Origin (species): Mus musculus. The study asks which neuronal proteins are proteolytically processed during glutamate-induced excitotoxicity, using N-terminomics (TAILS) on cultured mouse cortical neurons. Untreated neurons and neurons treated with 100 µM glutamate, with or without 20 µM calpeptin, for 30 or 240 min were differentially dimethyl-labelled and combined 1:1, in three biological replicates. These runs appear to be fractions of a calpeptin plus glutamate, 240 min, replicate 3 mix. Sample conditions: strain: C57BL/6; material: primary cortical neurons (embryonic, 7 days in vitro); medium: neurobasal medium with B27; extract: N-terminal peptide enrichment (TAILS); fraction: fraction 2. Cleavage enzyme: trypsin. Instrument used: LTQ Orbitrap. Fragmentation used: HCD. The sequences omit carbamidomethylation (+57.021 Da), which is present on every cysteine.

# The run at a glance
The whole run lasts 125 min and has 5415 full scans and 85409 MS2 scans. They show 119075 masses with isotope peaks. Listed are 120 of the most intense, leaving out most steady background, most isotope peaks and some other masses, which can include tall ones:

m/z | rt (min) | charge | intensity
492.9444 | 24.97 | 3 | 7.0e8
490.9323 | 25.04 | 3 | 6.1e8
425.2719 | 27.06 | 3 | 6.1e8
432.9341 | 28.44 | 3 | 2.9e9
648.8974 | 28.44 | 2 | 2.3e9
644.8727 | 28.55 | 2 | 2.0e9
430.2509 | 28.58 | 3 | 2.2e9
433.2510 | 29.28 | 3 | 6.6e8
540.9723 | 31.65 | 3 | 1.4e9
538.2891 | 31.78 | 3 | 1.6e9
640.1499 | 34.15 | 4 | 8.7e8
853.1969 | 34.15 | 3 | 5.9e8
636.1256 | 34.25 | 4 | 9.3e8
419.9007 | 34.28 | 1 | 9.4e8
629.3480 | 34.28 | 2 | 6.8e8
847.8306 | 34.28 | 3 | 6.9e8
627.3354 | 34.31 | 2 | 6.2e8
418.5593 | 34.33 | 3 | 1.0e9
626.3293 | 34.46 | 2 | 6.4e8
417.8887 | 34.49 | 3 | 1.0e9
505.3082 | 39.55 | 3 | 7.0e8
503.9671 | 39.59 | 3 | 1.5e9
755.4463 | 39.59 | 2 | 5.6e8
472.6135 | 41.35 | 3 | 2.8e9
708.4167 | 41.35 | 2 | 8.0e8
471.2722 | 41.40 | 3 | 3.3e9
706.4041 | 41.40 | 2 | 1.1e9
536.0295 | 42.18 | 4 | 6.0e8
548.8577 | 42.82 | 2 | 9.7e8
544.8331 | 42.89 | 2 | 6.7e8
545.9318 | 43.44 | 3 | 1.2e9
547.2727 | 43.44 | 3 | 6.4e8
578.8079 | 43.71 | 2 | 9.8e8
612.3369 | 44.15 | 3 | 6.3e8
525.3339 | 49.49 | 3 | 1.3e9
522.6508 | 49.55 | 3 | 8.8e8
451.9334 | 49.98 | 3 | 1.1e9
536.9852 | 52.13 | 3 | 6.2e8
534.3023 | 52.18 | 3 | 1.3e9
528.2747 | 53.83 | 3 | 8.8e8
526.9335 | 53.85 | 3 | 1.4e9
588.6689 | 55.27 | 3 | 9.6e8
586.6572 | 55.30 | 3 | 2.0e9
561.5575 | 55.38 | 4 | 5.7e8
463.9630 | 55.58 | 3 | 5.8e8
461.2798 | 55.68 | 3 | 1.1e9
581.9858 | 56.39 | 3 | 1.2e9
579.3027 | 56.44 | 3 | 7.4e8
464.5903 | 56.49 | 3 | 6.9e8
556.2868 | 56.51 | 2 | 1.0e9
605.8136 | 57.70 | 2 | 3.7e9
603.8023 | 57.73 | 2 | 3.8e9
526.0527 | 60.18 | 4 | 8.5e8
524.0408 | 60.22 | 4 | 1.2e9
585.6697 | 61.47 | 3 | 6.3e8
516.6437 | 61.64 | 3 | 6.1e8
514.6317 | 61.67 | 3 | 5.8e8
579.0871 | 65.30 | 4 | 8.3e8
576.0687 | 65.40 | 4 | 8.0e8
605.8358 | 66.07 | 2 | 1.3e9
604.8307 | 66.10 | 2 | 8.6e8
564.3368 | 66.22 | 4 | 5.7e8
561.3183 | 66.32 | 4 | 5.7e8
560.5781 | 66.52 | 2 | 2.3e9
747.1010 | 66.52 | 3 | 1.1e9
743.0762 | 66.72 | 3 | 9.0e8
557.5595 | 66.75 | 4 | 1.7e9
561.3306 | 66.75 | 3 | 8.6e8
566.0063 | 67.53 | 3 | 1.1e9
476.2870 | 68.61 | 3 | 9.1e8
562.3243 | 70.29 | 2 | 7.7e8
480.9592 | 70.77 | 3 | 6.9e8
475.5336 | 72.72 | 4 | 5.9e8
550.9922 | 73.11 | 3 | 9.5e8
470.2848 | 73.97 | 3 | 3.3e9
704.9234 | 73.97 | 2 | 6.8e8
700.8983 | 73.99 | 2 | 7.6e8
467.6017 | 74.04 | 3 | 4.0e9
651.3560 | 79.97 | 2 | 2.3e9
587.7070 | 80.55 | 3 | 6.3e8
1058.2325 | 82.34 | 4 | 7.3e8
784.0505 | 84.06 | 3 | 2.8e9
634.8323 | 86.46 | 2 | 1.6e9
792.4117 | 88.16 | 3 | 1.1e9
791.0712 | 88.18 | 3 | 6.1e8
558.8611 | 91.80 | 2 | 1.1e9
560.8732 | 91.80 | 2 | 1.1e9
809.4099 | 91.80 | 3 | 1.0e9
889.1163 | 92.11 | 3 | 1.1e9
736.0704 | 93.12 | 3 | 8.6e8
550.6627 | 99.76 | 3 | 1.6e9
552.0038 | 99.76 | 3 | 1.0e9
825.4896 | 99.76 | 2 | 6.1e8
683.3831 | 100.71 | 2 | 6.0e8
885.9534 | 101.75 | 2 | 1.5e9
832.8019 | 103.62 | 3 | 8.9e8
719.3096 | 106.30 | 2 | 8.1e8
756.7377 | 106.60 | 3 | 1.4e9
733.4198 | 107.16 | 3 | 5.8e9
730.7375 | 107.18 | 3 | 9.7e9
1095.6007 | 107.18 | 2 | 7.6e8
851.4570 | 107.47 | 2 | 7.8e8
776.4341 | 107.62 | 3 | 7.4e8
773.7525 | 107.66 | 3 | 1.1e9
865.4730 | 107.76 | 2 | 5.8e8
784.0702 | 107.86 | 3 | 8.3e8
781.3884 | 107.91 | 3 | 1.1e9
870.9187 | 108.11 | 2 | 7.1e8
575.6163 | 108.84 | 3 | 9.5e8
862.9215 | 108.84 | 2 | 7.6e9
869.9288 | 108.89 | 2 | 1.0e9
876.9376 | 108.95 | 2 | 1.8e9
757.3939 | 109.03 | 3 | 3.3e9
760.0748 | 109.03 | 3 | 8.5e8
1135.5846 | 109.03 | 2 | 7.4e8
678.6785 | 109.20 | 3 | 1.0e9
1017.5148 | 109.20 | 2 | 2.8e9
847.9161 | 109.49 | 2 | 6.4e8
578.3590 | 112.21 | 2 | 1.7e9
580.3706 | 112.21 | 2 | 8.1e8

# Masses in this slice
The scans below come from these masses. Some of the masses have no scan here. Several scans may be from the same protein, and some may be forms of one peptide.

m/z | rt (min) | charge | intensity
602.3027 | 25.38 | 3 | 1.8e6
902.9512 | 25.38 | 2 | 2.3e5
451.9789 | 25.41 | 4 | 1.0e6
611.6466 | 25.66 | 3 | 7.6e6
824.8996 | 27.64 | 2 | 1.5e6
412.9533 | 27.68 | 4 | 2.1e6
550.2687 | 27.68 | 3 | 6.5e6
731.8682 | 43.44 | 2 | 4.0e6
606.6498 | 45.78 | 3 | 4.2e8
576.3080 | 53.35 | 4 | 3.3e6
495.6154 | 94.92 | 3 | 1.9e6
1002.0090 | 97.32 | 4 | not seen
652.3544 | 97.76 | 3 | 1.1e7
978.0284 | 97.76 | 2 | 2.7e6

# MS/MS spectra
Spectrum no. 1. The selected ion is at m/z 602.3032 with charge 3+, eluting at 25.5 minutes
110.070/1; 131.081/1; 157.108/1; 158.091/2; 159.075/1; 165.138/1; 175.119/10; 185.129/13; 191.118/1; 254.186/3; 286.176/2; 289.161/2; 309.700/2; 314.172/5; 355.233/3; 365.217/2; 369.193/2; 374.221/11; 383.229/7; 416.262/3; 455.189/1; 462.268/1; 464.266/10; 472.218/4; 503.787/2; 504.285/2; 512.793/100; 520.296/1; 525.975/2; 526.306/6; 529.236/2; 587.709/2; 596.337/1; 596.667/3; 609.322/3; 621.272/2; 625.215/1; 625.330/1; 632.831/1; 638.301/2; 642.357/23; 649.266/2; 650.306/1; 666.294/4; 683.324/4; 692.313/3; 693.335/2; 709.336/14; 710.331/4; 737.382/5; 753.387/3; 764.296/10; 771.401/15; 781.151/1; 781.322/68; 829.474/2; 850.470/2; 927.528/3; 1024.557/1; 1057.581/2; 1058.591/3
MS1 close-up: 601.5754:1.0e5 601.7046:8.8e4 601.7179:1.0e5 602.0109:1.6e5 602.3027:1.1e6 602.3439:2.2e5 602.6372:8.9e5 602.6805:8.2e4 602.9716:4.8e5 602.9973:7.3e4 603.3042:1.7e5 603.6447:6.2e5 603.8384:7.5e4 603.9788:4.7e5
Fragment annotation: y1 (175.119), y3 (416.262), y5 (642.357), y7 (927.528), y7++ (464.266), y8++ (512.793), b4 (472.218), b5 (529.236), b6 (666.294), b7 (781.322), y1-H2O (157.108), y1-NH3 (158.091), y5-NH3 (625.330), y8-H2O++ (503.787), b4-NH3 (455.189), b6-NH3 (649.266), b7-NH3 (764.296), a6 (638.301), int. K(me)E(me) (286.176), int. PK(me)E(me)-H2O (365.217), int. PK(me)E(me) (383.229), int. PK(me)E(me)PE (609.322), int. PK(me)E(me)PEQ (737.382), imm H (110.070), y8-H2O++ isotope (504.285)
Top candidate: RGEEGHDPK(me)E(me)PEQLR, 0.90
From: Heterogeneous nuclear ribonucleoprotein A3 (Hnrnpa3, Q8BG05)

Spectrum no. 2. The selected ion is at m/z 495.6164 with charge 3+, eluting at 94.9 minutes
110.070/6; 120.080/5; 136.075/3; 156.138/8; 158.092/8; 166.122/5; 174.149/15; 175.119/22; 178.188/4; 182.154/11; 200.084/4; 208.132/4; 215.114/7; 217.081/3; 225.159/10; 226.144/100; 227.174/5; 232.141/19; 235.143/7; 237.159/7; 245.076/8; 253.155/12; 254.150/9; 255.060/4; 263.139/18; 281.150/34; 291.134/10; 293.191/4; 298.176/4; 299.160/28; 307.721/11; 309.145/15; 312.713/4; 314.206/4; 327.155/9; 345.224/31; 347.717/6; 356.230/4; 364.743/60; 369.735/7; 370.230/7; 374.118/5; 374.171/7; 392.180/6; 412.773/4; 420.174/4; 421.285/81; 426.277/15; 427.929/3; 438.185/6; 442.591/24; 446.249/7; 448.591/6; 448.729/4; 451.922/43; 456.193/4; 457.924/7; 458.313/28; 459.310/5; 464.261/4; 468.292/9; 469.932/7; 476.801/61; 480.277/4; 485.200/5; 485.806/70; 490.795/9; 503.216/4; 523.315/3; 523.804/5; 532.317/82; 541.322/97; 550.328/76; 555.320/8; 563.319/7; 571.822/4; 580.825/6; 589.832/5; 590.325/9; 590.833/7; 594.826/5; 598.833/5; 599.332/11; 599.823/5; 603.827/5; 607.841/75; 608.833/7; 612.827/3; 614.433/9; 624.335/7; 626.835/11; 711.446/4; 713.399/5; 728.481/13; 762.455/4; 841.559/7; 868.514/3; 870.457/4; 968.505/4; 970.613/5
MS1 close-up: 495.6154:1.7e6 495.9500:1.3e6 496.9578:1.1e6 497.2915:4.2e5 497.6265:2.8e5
Fragment annotation: y1 (175.119), y3 (345.224), y4 (458.313), y7 (728.481), y7++ (364.743), y8 (841.559), y8++ (421.285), y9 (970.613), y9++ (485.806), b12++ (598.833), y1-NH3 (158.092), y7-NH3 (711.446), y7-NH3++ (356.230), y8-NH3++ (412.773), y9-H2O++ (476.801), b12-H2O++ (589.832), b12-NH3++ (590.325), b12++ isotope (599.332)
Top candidate: AEVVDEIAAKLGLR selected as M+1, 0.90
From: Nuclear protein localization protein 4 homolog (Nploc4, P60670)

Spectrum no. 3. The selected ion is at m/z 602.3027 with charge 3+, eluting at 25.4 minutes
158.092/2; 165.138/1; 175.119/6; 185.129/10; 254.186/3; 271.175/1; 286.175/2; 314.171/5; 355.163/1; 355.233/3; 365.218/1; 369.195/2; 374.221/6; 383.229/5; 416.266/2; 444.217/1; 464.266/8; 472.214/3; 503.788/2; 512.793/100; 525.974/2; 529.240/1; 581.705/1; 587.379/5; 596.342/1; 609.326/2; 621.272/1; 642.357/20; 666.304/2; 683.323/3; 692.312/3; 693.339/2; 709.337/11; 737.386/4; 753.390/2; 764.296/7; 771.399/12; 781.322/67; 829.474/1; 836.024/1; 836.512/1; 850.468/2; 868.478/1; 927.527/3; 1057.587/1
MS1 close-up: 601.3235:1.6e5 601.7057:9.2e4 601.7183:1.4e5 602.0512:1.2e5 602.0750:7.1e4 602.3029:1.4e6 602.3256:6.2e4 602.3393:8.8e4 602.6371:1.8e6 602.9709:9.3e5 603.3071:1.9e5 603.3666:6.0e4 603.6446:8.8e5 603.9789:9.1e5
Same precursor as scan 1 and at about the same time. Shared peaks include scan 1's b5, b7, y1, y3, y5, y7, y7++ and y8++.
Fragment annotation: y1 (175.119), y3 (416.266), y5 (642.357), y7 (927.527), y7++ (464.266), y8++ (512.793), b4 (472.214), b5 (529.240), b7 (781.322), y1-NH3 (158.092), y2-NH3 (271.175), y8-H2O++ (503.788), b7-NH3 (764.296), a4 (444.217), int. K(me)E(me) (286.175), int. PEQ (355.163), int. PK(me)E(me)-H2O (365.218), int. PK(me)E(me) (383.229), int. PK(me)E(me)PE (609.326), int. PK(me)E(me)PEQ (737.386)
Top candidate: RGEEGHDPK(me)E(me)PEQLR, 0.90
From: Heterogeneous nuclear ribonucleoprotein A3 (Hnrnpa3, Q8BG05)

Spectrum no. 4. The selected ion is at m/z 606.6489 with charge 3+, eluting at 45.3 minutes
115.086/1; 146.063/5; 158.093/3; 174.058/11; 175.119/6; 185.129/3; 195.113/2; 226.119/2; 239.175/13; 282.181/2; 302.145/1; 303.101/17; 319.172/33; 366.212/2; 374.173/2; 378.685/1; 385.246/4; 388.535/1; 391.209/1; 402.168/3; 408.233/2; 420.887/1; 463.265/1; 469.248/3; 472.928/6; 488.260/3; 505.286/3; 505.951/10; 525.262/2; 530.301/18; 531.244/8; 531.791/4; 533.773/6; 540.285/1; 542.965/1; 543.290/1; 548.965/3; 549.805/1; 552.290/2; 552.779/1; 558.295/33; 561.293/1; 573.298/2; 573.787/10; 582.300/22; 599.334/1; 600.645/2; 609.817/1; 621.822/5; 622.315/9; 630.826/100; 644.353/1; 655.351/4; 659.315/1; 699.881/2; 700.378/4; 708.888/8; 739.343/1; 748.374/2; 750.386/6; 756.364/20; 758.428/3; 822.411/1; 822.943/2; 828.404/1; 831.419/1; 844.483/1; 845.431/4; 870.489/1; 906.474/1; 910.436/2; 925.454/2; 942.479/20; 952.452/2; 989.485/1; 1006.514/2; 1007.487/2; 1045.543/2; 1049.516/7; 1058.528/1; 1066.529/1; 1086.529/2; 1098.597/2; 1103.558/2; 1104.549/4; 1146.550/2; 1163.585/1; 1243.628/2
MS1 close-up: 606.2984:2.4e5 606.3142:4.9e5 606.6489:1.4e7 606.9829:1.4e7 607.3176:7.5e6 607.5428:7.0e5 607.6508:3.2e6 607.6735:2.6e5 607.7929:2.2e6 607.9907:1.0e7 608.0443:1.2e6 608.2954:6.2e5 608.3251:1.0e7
Fragment annotation: y1 (175.119), y3 (319.172), y6 (659.315), y7 (756.364), y7++ (378.685), y10 (1066.529), y10++ (533.773), y11 (1163.585), y11++ (582.300), y12++ (630.826), b4 (558.295), b5 (655.351), b8 (906.474), b9++ (531.791), b11++ (644.353), b13++ (750.386), b15++ (822.411), y1-NH3 (158.093), y3-NH3 (302.145), y7-NH3 (739.343), y9-NH3 (952.452), y10-NH3 (1049.516), y10-NH3++ (525.262), y11-H2O++ (573.298), y11-NH3++ (573.787), y12-NH3 (1243.628), y12-H2O++ (621.822), y12-NH3++ (622.315), b4-H2O (540.285), b9-NH3 (1045.543), a4 (530.301), prec-H2O+++ (600.645), int. PP (195.113), int. PQ (226.119), int. PPGR (408.233), int. PPPGR (505.286)
Top candidate: MEVK(but)PPPGRPQPDSGR, 0.35
From: Heterogeneous nuclear ribonucleoprotein A3 (Hnrnpa3, Q8BG05), if the peptide is right

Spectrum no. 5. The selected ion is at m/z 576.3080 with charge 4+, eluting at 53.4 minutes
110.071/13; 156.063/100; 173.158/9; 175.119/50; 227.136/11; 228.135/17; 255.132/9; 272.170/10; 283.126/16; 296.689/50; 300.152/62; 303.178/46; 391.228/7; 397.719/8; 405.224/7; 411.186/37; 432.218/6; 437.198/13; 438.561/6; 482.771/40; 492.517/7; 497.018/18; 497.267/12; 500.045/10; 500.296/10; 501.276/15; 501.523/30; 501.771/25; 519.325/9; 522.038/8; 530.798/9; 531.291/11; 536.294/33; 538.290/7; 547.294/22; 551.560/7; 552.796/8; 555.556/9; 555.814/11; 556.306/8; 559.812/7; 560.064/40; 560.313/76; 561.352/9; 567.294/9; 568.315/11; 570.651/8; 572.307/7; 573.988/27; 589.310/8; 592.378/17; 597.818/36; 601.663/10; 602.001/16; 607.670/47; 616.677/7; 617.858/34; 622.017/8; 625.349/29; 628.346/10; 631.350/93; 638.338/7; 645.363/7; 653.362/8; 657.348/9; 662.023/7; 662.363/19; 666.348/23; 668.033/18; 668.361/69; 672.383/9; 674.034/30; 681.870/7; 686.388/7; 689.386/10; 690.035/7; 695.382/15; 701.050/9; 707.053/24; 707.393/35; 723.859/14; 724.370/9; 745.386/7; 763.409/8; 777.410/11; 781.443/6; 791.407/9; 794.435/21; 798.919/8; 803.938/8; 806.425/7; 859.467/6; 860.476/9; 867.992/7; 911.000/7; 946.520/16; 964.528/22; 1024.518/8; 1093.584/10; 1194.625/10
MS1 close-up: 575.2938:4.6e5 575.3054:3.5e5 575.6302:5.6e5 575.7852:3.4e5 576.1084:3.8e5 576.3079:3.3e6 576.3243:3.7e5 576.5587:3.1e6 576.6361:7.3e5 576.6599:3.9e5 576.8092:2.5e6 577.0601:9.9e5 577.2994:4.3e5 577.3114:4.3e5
Fragment annotation: y1 (175.119), y2 (272.170), y22++ (1093.584), y22++++ (547.294), b3 (300.152), b12 (1194.625), b7-NH3 (666.348)
Top candidate: DALVNAVVDPLSAYSSAVASVPR selected as M+1, 0.35
From: SEC24 homolog B, COPII coat complex component (Sec24b, Q80ZX0), if the peptide is right

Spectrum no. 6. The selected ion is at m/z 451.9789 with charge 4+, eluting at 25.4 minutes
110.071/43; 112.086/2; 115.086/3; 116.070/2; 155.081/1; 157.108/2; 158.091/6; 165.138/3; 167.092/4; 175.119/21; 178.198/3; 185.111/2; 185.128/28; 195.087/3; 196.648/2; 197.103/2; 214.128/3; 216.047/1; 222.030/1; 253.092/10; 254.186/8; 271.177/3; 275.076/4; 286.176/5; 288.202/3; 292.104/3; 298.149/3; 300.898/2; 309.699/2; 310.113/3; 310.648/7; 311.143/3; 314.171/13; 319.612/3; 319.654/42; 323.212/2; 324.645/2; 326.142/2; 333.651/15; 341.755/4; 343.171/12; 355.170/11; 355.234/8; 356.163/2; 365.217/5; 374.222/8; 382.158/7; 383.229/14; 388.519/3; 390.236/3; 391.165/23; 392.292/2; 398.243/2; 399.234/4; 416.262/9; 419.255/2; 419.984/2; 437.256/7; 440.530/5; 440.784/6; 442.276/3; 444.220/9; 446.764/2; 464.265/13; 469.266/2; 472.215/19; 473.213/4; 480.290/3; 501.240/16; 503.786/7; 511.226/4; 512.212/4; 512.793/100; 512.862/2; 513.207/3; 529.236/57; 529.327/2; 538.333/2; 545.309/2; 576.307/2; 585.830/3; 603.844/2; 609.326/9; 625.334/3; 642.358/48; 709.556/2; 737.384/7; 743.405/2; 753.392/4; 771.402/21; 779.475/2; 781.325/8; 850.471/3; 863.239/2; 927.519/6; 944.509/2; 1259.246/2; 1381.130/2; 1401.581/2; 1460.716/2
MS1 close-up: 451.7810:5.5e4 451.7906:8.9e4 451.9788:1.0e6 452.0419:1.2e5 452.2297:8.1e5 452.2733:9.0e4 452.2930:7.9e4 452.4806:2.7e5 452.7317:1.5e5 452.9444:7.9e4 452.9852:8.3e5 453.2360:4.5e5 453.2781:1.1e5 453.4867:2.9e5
Same neutral mass as scan 3, in a different charge state and at about the same time. A modification may sit on another residue here, which would move the fragments between the two sites. The peaks in common include scan 3's b5, b7, y1, y3, y5, y7, y7++ and y8++.
Fragment annotation: y1 (175.119), y2 (288.202), y3 (416.262), y4 (545.309), y5 (642.358), y6 (771.402), y7 (927.519), y7++ (464.265), y8++ (512.793), b2 (214.128), b3 (343.171), b4 (472.215), b5 (529.236), b6++ (333.651), b7 (781.325), b7++ (391.165), b10+++ (388.519), y1-H2O (157.108), y1-NH3 (158.091), y2-NH3 (271.177), y3-NH3 (399.234), y5-NH3 (625.334), y6-H2O (753.392), y8-H2O++ (503.786), b2-NH3 (197.103), b3-NH3 (326.142), b5-H2O (511.226), b5-NH3 (512.212), b6-H2O++ (324.645), b7-H2O++ (382.158), a4 (444.220), a5 (501.240), int. GH-CO (167.092), int. GH (195.087), int. HD (253.092), int. PK(me2) (254.186), int. K(me2)E (286.176), int. GHD (310.113), int. PK(me2)E-H2O (365.217), int. PK(me2)E (383.229), int. PK(me2)EPE (609.326), int. PK(me2)EPEQ (737.384), imm H (110.071), imm R-NH3 (112.086)
Top candidate: RGEEGHDPK(me2)EPEQLR, 0.90
From: Heterogeneous nuclear ribonucleoprotein A3 (Hnrnpa3, Q8BG05)

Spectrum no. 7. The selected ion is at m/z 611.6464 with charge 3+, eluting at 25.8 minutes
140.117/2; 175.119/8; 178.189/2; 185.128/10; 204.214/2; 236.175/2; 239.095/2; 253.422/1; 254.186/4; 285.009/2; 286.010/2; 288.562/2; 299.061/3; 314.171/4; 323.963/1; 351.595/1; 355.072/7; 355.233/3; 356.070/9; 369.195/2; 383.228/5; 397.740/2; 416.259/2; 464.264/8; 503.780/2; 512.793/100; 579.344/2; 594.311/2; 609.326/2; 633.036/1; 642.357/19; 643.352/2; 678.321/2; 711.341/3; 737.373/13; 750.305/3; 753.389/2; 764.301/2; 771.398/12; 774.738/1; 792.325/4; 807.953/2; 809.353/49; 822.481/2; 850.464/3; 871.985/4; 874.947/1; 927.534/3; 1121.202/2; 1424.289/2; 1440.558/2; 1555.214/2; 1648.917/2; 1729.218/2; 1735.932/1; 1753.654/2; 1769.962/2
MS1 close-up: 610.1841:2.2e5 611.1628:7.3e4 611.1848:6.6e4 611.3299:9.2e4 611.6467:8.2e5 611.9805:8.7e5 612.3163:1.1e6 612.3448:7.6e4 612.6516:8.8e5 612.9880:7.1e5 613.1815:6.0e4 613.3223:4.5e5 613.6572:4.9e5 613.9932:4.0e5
Fragment annotation: y1 (175.119), y3 (416.259), y5 (642.357), y6 (771.398), y7++ (464.264), y8++ (512.793), b7 (809.353), y6-H2O (753.389), b7-NH3 (792.325), int. PK(me2) (254.186), int. PK(me2)E (383.228), int. PK(me2)EPE (609.326)
Top candidate: R(me2)GEEGHDPK(me2)EPEQLR, 0.35
From: Heterogeneous nuclear ribonucleoprotein A3 (Hnrnpa3, Q8BG05), if the peptide is right

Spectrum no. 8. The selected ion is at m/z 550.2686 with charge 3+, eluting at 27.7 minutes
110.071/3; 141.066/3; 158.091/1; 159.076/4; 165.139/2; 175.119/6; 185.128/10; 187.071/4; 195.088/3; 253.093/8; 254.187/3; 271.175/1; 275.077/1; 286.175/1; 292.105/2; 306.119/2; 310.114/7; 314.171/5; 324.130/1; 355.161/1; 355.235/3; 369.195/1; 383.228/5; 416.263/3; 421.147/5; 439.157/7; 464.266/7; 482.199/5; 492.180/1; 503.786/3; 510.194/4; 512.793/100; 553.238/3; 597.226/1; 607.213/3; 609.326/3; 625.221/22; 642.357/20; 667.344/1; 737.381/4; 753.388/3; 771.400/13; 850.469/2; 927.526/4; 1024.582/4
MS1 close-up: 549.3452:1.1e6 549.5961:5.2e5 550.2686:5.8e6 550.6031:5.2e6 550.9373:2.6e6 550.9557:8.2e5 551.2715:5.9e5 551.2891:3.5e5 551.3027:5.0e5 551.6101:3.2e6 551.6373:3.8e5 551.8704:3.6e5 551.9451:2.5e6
Relative to scan 6, this peptide measures about 156.10 Da lighter. Shared peaks include scan 6's y1, y3, y5, y6, y7, y7++ and y8++. Moved by the same mass: scan 6's b3 to 187.071 (b2 here), b7 to 625.221 (b6 here).
Fragment annotation: y1 (175.119), y3 (416.263), y5 (642.357), y6 (771.400), y7 (927.526), y7++ (464.266), y8 (1024.582), y8++ (512.793), y11++ (667.344), b2 (187.071), b5 (510.194), b6 (625.221), y1-NH3 (158.091), y2-NH3 (271.175), y6-H2O (753.388), y8-H2O++ (503.786), b5-H2O (492.180), b6-H2O (607.213), a2 (159.076), a5 (482.199), a6 (597.226), int. GH (195.088), int. HD (253.093), int. PK(me2) (254.187), int. K(me2)E (286.175), int. EGH-H2O (306.119), int. GHD (310.114), int. EGH (324.130), int. PEQ (355.161), int. PK(me2)E (383.228), int. EGHD (439.157), int. PK(me2)EPE (609.326), int. PK(me2)EPEQ (737.381), imm H (110.071)
Top candidate: GEEGHDPK(me2)EPEQLR, 0.90
From: Heterogeneous nuclear ribonucleoprotein A3 (Hnrnpa3, Q8BG05)

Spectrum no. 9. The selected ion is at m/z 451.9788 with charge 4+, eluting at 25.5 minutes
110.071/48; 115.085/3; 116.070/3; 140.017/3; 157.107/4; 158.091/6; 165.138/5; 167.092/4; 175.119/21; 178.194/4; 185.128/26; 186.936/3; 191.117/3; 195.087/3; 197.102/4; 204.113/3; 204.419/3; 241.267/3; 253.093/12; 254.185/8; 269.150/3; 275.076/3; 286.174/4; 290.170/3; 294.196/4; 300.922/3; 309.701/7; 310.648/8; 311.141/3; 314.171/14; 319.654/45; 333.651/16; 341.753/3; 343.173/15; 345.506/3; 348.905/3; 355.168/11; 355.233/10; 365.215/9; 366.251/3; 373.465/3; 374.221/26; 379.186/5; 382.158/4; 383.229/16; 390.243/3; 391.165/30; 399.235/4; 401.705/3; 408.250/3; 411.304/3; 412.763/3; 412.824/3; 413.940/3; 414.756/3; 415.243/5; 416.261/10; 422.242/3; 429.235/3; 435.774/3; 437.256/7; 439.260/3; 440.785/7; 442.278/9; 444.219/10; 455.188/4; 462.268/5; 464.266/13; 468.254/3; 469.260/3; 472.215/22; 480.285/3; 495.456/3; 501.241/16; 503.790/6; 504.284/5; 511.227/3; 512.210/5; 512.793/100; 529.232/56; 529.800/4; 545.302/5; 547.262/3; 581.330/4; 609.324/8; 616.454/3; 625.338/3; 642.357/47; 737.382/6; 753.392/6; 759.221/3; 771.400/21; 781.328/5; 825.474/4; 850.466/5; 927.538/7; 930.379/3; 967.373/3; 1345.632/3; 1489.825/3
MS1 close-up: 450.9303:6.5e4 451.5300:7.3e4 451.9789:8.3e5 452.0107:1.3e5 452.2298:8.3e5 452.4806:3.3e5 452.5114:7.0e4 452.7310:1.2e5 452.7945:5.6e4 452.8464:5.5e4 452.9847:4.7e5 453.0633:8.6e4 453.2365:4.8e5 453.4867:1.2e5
Same precursor as scan 6 and at about the same time. The peaks in common include scan 6's b7++, y1, y3, y4, y5, y6, y7++ and y8++.
Fragment annotation: y1 (175.119), y3 (416.261), y4 (545.302), y5 (642.357), y6 (771.400), y7++ (464.266), y8++ (512.793), b3 (343.173), b4 (472.215), b5 (529.232), b6++ (333.651), b7 (781.328), b7++ (391.165), b9+++ (345.506), y1-H2O (157.107), y1-NH3 (158.091), y3-NH3 (399.235), y6-H2O (753.392), y8-H2O++ (503.790), y8-NH3++ (504.284), b2-NH3 (197.102), b4-NH3 (455.188), b5-H2O (511.227), b5-NH3 (512.210), b7-H2O++ (382.158), a4 (444.219), a5 (501.241), int. GH-CO (167.092), int. GH (195.087), int. HD (253.093), int. PK(me2) (254.185), int. K(me2)E (286.174), int. PK(me2)E (383.229), int. PK(me2)EP (480.285), int. PK(me2)EPE (609.324), int. PK(me2)EPEQ (737.382), imm H (110.071)
Top candidate: RGEEGHDPK(me2)EPEQLR, 0.90
From: Heterogeneous nuclear ribonucleoprotein A3 (Hnrnpa3, Q8BG05)

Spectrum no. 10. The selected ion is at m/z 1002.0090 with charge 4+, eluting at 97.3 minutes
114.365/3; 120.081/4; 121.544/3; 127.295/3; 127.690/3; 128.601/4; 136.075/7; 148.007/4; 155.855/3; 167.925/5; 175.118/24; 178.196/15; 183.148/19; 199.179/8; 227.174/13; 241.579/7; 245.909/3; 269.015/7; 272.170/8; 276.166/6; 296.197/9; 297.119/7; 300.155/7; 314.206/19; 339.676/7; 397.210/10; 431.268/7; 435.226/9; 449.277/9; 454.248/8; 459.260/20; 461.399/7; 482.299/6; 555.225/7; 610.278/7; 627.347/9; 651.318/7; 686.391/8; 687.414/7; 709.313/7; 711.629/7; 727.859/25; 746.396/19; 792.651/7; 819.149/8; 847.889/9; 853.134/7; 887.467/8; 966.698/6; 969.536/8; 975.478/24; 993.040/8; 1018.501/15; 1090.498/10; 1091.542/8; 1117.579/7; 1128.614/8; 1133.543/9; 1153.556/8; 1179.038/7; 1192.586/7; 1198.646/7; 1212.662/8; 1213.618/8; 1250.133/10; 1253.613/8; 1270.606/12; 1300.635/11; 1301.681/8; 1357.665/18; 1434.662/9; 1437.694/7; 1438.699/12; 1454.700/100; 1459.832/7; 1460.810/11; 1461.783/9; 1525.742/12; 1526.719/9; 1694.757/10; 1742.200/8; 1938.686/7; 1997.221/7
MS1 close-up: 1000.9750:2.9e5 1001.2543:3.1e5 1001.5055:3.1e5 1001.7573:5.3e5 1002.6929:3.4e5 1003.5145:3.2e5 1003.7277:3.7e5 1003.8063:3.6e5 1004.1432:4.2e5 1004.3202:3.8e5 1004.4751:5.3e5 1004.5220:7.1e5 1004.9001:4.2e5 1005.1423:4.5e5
Fragment annotation: y1 (175.118), y6 (746.396), y8 (975.478), y9 (1090.498), y11 (1300.635), y12 (1357.665), y13 (1454.700), y13++ (727.859), y14 (1525.742), b34+++ (1253.613), y13-NH3 (1437.694), b12-H2O (1301.681), int. LSYA (435.226), imm Y (136.075), y13-NH3 isotope (1438.699)
Top candidate: AARDM(ox)LYQVLAAEEPSVRVLSYAPGPLDNDMQQLAR selected as M+1, 0.90
From: Sepiapterin reductase (Spr, Q91XH5)

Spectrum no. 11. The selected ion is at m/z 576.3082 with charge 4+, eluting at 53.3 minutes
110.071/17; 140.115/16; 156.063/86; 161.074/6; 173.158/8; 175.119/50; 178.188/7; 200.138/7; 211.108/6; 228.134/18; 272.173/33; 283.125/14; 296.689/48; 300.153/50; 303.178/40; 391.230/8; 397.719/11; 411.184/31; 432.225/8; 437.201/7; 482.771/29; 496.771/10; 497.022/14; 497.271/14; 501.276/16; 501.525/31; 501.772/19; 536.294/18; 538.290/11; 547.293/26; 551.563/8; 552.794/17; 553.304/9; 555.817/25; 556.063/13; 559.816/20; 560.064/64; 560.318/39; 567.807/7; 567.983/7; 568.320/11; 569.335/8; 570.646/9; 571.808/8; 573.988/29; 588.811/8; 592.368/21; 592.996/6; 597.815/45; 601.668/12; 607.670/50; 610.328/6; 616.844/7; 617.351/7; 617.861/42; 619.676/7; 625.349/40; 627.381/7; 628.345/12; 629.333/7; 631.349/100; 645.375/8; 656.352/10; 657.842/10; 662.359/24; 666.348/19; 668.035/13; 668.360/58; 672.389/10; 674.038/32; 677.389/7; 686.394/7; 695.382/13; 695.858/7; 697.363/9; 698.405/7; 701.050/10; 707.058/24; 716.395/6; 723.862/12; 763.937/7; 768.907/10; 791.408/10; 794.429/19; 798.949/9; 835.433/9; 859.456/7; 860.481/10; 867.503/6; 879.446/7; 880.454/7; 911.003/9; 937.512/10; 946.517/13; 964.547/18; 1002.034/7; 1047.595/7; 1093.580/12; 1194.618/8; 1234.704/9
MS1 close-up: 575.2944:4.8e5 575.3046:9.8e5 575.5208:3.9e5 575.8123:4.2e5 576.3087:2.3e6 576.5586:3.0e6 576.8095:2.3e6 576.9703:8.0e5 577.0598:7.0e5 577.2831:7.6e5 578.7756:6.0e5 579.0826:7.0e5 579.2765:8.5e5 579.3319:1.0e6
Fragment annotation: -
Top candidate: no confident match

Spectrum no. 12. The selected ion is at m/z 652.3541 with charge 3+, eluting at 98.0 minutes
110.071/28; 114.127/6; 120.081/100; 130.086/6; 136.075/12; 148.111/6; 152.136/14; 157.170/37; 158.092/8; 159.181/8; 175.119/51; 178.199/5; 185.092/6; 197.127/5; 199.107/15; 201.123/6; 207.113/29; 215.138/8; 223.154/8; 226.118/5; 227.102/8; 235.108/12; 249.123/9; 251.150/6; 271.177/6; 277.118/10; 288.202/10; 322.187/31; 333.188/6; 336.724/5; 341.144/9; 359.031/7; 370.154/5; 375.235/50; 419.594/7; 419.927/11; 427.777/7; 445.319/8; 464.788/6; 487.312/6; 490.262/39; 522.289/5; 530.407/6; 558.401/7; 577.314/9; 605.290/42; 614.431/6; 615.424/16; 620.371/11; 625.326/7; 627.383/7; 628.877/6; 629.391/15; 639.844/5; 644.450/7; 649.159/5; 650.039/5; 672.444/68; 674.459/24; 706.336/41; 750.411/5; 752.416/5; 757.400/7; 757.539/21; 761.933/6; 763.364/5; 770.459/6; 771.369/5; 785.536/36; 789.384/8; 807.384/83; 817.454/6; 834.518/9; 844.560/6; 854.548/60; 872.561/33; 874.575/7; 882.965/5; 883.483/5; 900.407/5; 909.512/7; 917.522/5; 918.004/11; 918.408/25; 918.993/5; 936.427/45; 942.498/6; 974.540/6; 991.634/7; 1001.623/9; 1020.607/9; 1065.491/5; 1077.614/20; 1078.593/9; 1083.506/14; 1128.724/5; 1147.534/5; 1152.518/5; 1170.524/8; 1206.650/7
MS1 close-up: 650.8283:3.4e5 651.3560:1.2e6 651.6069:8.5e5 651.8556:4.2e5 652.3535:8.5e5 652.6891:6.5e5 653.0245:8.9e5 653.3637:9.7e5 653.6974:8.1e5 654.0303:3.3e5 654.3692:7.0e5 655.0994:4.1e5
Fragment annotation: y1 (175.119), y2 (288.202), y3 (375.235), y4 (490.262), y5 (605.290), y6 (706.336), y7 (807.384), y8 (936.427), y9 (1083.506), y10 (1170.524), b3 (445.319), b4 (558.401), b5 (615.424), b6 (672.444), b6++ (336.724), b7 (785.536), b8 (872.561), y1-NH3 (158.092), y2-NH3 (271.177), y9-H2O (1065.491), y10-H2O (1152.518), b8-H2O (854.548), b8-H2O++ (427.777), b9-H2O (1001.623), a1 (157.170), a4 (530.407), a6 (644.450), a7 (757.539), a8 (844.560), int. LS (201.123), int. SF-CO (207.113), int. SF (235.108), int. FE-CO (249.123), int. FE (277.118), imm F (120.081)
Top candidate: (me2)-K(me2)LFIGGLSFETTDDSLR, 0.90
From: Heterogeneous nuclear ribonucleoprotein A3 (Hnrnpa3, Q8BG05)

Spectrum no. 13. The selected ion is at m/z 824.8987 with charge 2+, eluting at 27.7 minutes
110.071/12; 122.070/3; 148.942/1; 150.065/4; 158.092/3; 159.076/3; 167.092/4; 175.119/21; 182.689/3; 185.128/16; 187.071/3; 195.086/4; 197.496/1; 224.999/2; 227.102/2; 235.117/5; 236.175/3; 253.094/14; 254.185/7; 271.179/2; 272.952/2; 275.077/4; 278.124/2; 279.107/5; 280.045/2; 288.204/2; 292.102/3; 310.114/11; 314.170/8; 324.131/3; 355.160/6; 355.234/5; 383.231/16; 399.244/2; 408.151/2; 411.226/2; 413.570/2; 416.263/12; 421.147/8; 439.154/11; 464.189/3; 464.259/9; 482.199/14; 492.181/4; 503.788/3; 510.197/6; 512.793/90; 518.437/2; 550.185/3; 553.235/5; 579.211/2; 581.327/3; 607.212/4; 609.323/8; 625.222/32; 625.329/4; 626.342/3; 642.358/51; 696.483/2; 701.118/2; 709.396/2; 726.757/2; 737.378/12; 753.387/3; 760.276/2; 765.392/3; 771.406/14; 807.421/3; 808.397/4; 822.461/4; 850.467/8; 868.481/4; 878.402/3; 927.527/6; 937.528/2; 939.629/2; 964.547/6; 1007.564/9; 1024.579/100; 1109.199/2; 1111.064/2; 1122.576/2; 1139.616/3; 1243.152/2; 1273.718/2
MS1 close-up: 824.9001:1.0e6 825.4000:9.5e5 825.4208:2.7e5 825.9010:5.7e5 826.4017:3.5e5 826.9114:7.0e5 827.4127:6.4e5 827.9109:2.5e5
Same neutral mass as scan 8, at another charge and at about the same time. The peaks in common include scan 8's b6, y1, y3, y5, y6, y7, y8 and y8++.
Fragment annotation: y1 (175.119), y2 (288.204), y3 (416.263), y5 (642.358), y6 (771.406), y7 (927.527), y8 (1024.579), y8++ (512.793), y9 (1139.616), b2 (187.071), b5 (510.197), b6 (625.222), b8 (878.402), y1-NH3 (158.092), y2-NH3 (271.179), y5-NH3 (625.329), y6-H2O (753.387), y8-NH3 (1007.564), y8-H2O++ (503.788), y9-NH3 (1122.576), b5-H2O (492.181), b6-H2O (607.212), a2 (159.076), a5 (482.199), int. GH-CO (167.092), int. GH (195.086), int. EP (227.102), int. HD (253.094), int. PK(me2) (254.185), int. GHD (310.114), int. EGH (324.131), int. PEQ (355.160), int. PK(me2)E (383.231), int. PK(me2)EPE (609.323), imm H (110.071)
Top candidate: GEEGHDPK(me2)EPEQLR, 0.90
From: Heterogeneous nuclear ribonucleoprotein A3 (Hnrnpa3, Q8BG05)

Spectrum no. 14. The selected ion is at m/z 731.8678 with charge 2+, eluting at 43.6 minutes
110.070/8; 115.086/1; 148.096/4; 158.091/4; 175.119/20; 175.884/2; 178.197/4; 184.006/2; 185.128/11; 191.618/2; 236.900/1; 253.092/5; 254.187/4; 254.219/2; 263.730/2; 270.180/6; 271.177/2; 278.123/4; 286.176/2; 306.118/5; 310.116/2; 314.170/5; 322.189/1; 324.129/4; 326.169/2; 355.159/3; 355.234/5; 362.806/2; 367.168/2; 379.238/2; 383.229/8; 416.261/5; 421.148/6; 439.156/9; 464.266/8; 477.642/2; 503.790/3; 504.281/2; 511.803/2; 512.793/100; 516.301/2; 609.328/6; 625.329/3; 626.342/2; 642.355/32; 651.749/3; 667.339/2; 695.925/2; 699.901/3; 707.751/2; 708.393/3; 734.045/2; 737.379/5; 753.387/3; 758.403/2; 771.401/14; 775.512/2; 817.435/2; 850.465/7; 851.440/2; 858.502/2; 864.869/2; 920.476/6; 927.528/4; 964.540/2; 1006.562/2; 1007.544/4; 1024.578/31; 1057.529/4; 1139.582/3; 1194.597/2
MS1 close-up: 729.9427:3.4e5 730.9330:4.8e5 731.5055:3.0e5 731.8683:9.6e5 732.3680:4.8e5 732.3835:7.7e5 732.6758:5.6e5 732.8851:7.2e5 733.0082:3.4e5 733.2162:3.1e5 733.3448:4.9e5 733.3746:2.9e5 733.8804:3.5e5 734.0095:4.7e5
Against scan 13, the neutral mass is about 186.06 Da lighter. Recurring here: scan 13's y1, y3, y5, y6, y7, y8 and y8++. Shifted by that mass: that scan's b5 to 324.129 (b3 here), b6 to 439.156 (b4 here).
Fragment annotation: y1 (175.119), y3 (416.261), y5 (642.355), y6 (771.401), y7 (927.528), y7++ (464.266), y8 (1024.578), y8++ (512.793), y11++ (667.339), b3 (324.129), b4 (439.156), y1-NH3 (158.091), y2-NH3 (271.177), y5-NH3 (625.329), y6-H2O (753.387), y8-H2O (1006.562), y8-NH3 (1007.544), y8-H2O++ (503.790), y8-NH3++ (504.281), b3-H2O (306.118), b4-H2O (421.148), int. HD (253.092), int. PK(me2) (254.187), int. K(me2)E (286.176), int. GHD (310.116), int. PEQ (355.159), int. PK(me2)E (383.229), int. PK(me2)EPE (609.328), int. PK(me2)EPEQ (737.379), imm H (110.070)
Top candidate: EGHDPK(me2)EPEQLR, 0.90
From: Heterogeneous nuclear ribonucleoprotein A3 (Hnrnpa3, Q8BG05)

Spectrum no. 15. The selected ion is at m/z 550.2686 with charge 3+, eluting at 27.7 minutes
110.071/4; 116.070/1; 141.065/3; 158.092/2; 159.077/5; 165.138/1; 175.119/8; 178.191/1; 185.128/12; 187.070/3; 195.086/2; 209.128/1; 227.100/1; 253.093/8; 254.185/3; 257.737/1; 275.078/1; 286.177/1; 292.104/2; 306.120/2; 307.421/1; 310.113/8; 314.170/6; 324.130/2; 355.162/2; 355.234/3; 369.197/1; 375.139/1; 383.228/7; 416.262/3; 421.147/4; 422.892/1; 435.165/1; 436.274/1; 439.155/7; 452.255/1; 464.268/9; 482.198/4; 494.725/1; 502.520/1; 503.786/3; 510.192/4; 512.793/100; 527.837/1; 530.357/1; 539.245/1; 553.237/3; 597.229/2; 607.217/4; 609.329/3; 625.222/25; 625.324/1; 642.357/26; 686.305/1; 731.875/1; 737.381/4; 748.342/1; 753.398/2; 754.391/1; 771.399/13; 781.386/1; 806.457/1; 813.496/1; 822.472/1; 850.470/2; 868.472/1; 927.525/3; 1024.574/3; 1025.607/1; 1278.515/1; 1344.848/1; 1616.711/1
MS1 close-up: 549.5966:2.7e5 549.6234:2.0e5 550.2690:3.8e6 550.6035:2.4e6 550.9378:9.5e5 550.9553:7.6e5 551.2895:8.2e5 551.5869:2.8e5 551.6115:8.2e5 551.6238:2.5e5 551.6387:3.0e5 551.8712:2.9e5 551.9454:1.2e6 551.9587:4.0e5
The same precursor as scan 8 and at about the same time. Shared peaks include scan 8's y1, y3, y5, y6, y7, y7++, y8 and y8++.
Fragment annotation: y1 (175.119), y3 (416.262), y5 (642.357), y6 (771.399), y7 (927.525), y7++ (464.268), y8 (1024.574), y8++ (512.793), y12++ (731.875), b2 (187.070), b5 (510.192), b6 (625.222), y1-NH3 (158.092), y5-NH3 (625.324), y8-H2O++ (503.786), a2 (159.077), a5 (482.198), a6 (597.229), int. GH (195.086), int. EP (227.100), int. HD (253.093), int. PK(me2) (254.185), int. K(me2)E (286.177), int. EGH-H2O (306.120), int. GHD (310.113), int. EGH (324.130), int. PEQ (355.162), int. PK(me2)E (383.228), int. EGHD (439.155), int. PK(me2)EPEQ (737.381), imm H (110.071)
Top candidate: GEEGHDPK(me2)EPEQLR, 0.90
From: Heterogeneous nuclear ribonucleoprotein A3 (Hnrnpa3, Q8BG05)

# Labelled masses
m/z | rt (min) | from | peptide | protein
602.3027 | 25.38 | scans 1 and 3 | RGEEGHDPK(me)E(me)PEQLR | Hnrnpa3
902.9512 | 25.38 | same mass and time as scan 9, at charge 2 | RGEEGHDPK(me2)EPEQLR | Hnrnpa3
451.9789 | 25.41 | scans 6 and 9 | RGEEGHDPK(me2)EPEQLR | Hnrnpa3
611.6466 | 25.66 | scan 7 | R(me2)GEEGHDPK(me2)EPEQLR (only a guess) | Hnrnpa3, if the peptide is right
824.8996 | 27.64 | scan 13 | GEEGHDPK(me2)EPEQLR | Hnrnpa3
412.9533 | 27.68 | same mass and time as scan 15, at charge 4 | GEEGHDPK(me2)EPEQLR | Hnrnpa3
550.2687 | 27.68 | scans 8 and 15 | GEEGHDPK(me2)EPEQLR | Hnrnpa3
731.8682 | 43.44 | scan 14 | EGHDPK(me2)EPEQLR | Hnrnpa3
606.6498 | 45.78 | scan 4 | MEVK(but)PPPGRPQPDSGR (only a guess) | Hnrnpa3, if the peptide is right
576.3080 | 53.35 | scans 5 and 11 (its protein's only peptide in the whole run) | DALVNAVVDPLSAYSSAVASVPR selected as M+1 (only a guess) | Sec24b, if the peptide is right (rests on one peptide)
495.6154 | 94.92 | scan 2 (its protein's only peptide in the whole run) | AEVVDEIAAKLGLR selected as M+1 | Nploc4 (rests on one peptide)
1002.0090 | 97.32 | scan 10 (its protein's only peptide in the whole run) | AARDM(ox)LYQVLAAEEPSVRVLSYAPGPLDNDMQQLAR selected as M+1 | Spr (rests on one peptide)
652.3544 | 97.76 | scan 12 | (me2)-K(me2)LFIGGLSFETTDDSLR | Hnrnpa3
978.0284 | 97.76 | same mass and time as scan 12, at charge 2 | (me2)-K(me2)LFIGGLSFETTDDSLR | Hnrnpa3

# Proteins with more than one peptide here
- Scans 1, 3, 6, 8, 9, 12, 13, 14 and 15: 4 peptides of Heterogeneous nuclear ribonucleoprotein A3 (Hnrnpa3, Q8BG05). These scans cover residues 21-52 of its 379 residues. Scans 4 and 7 may belong here too.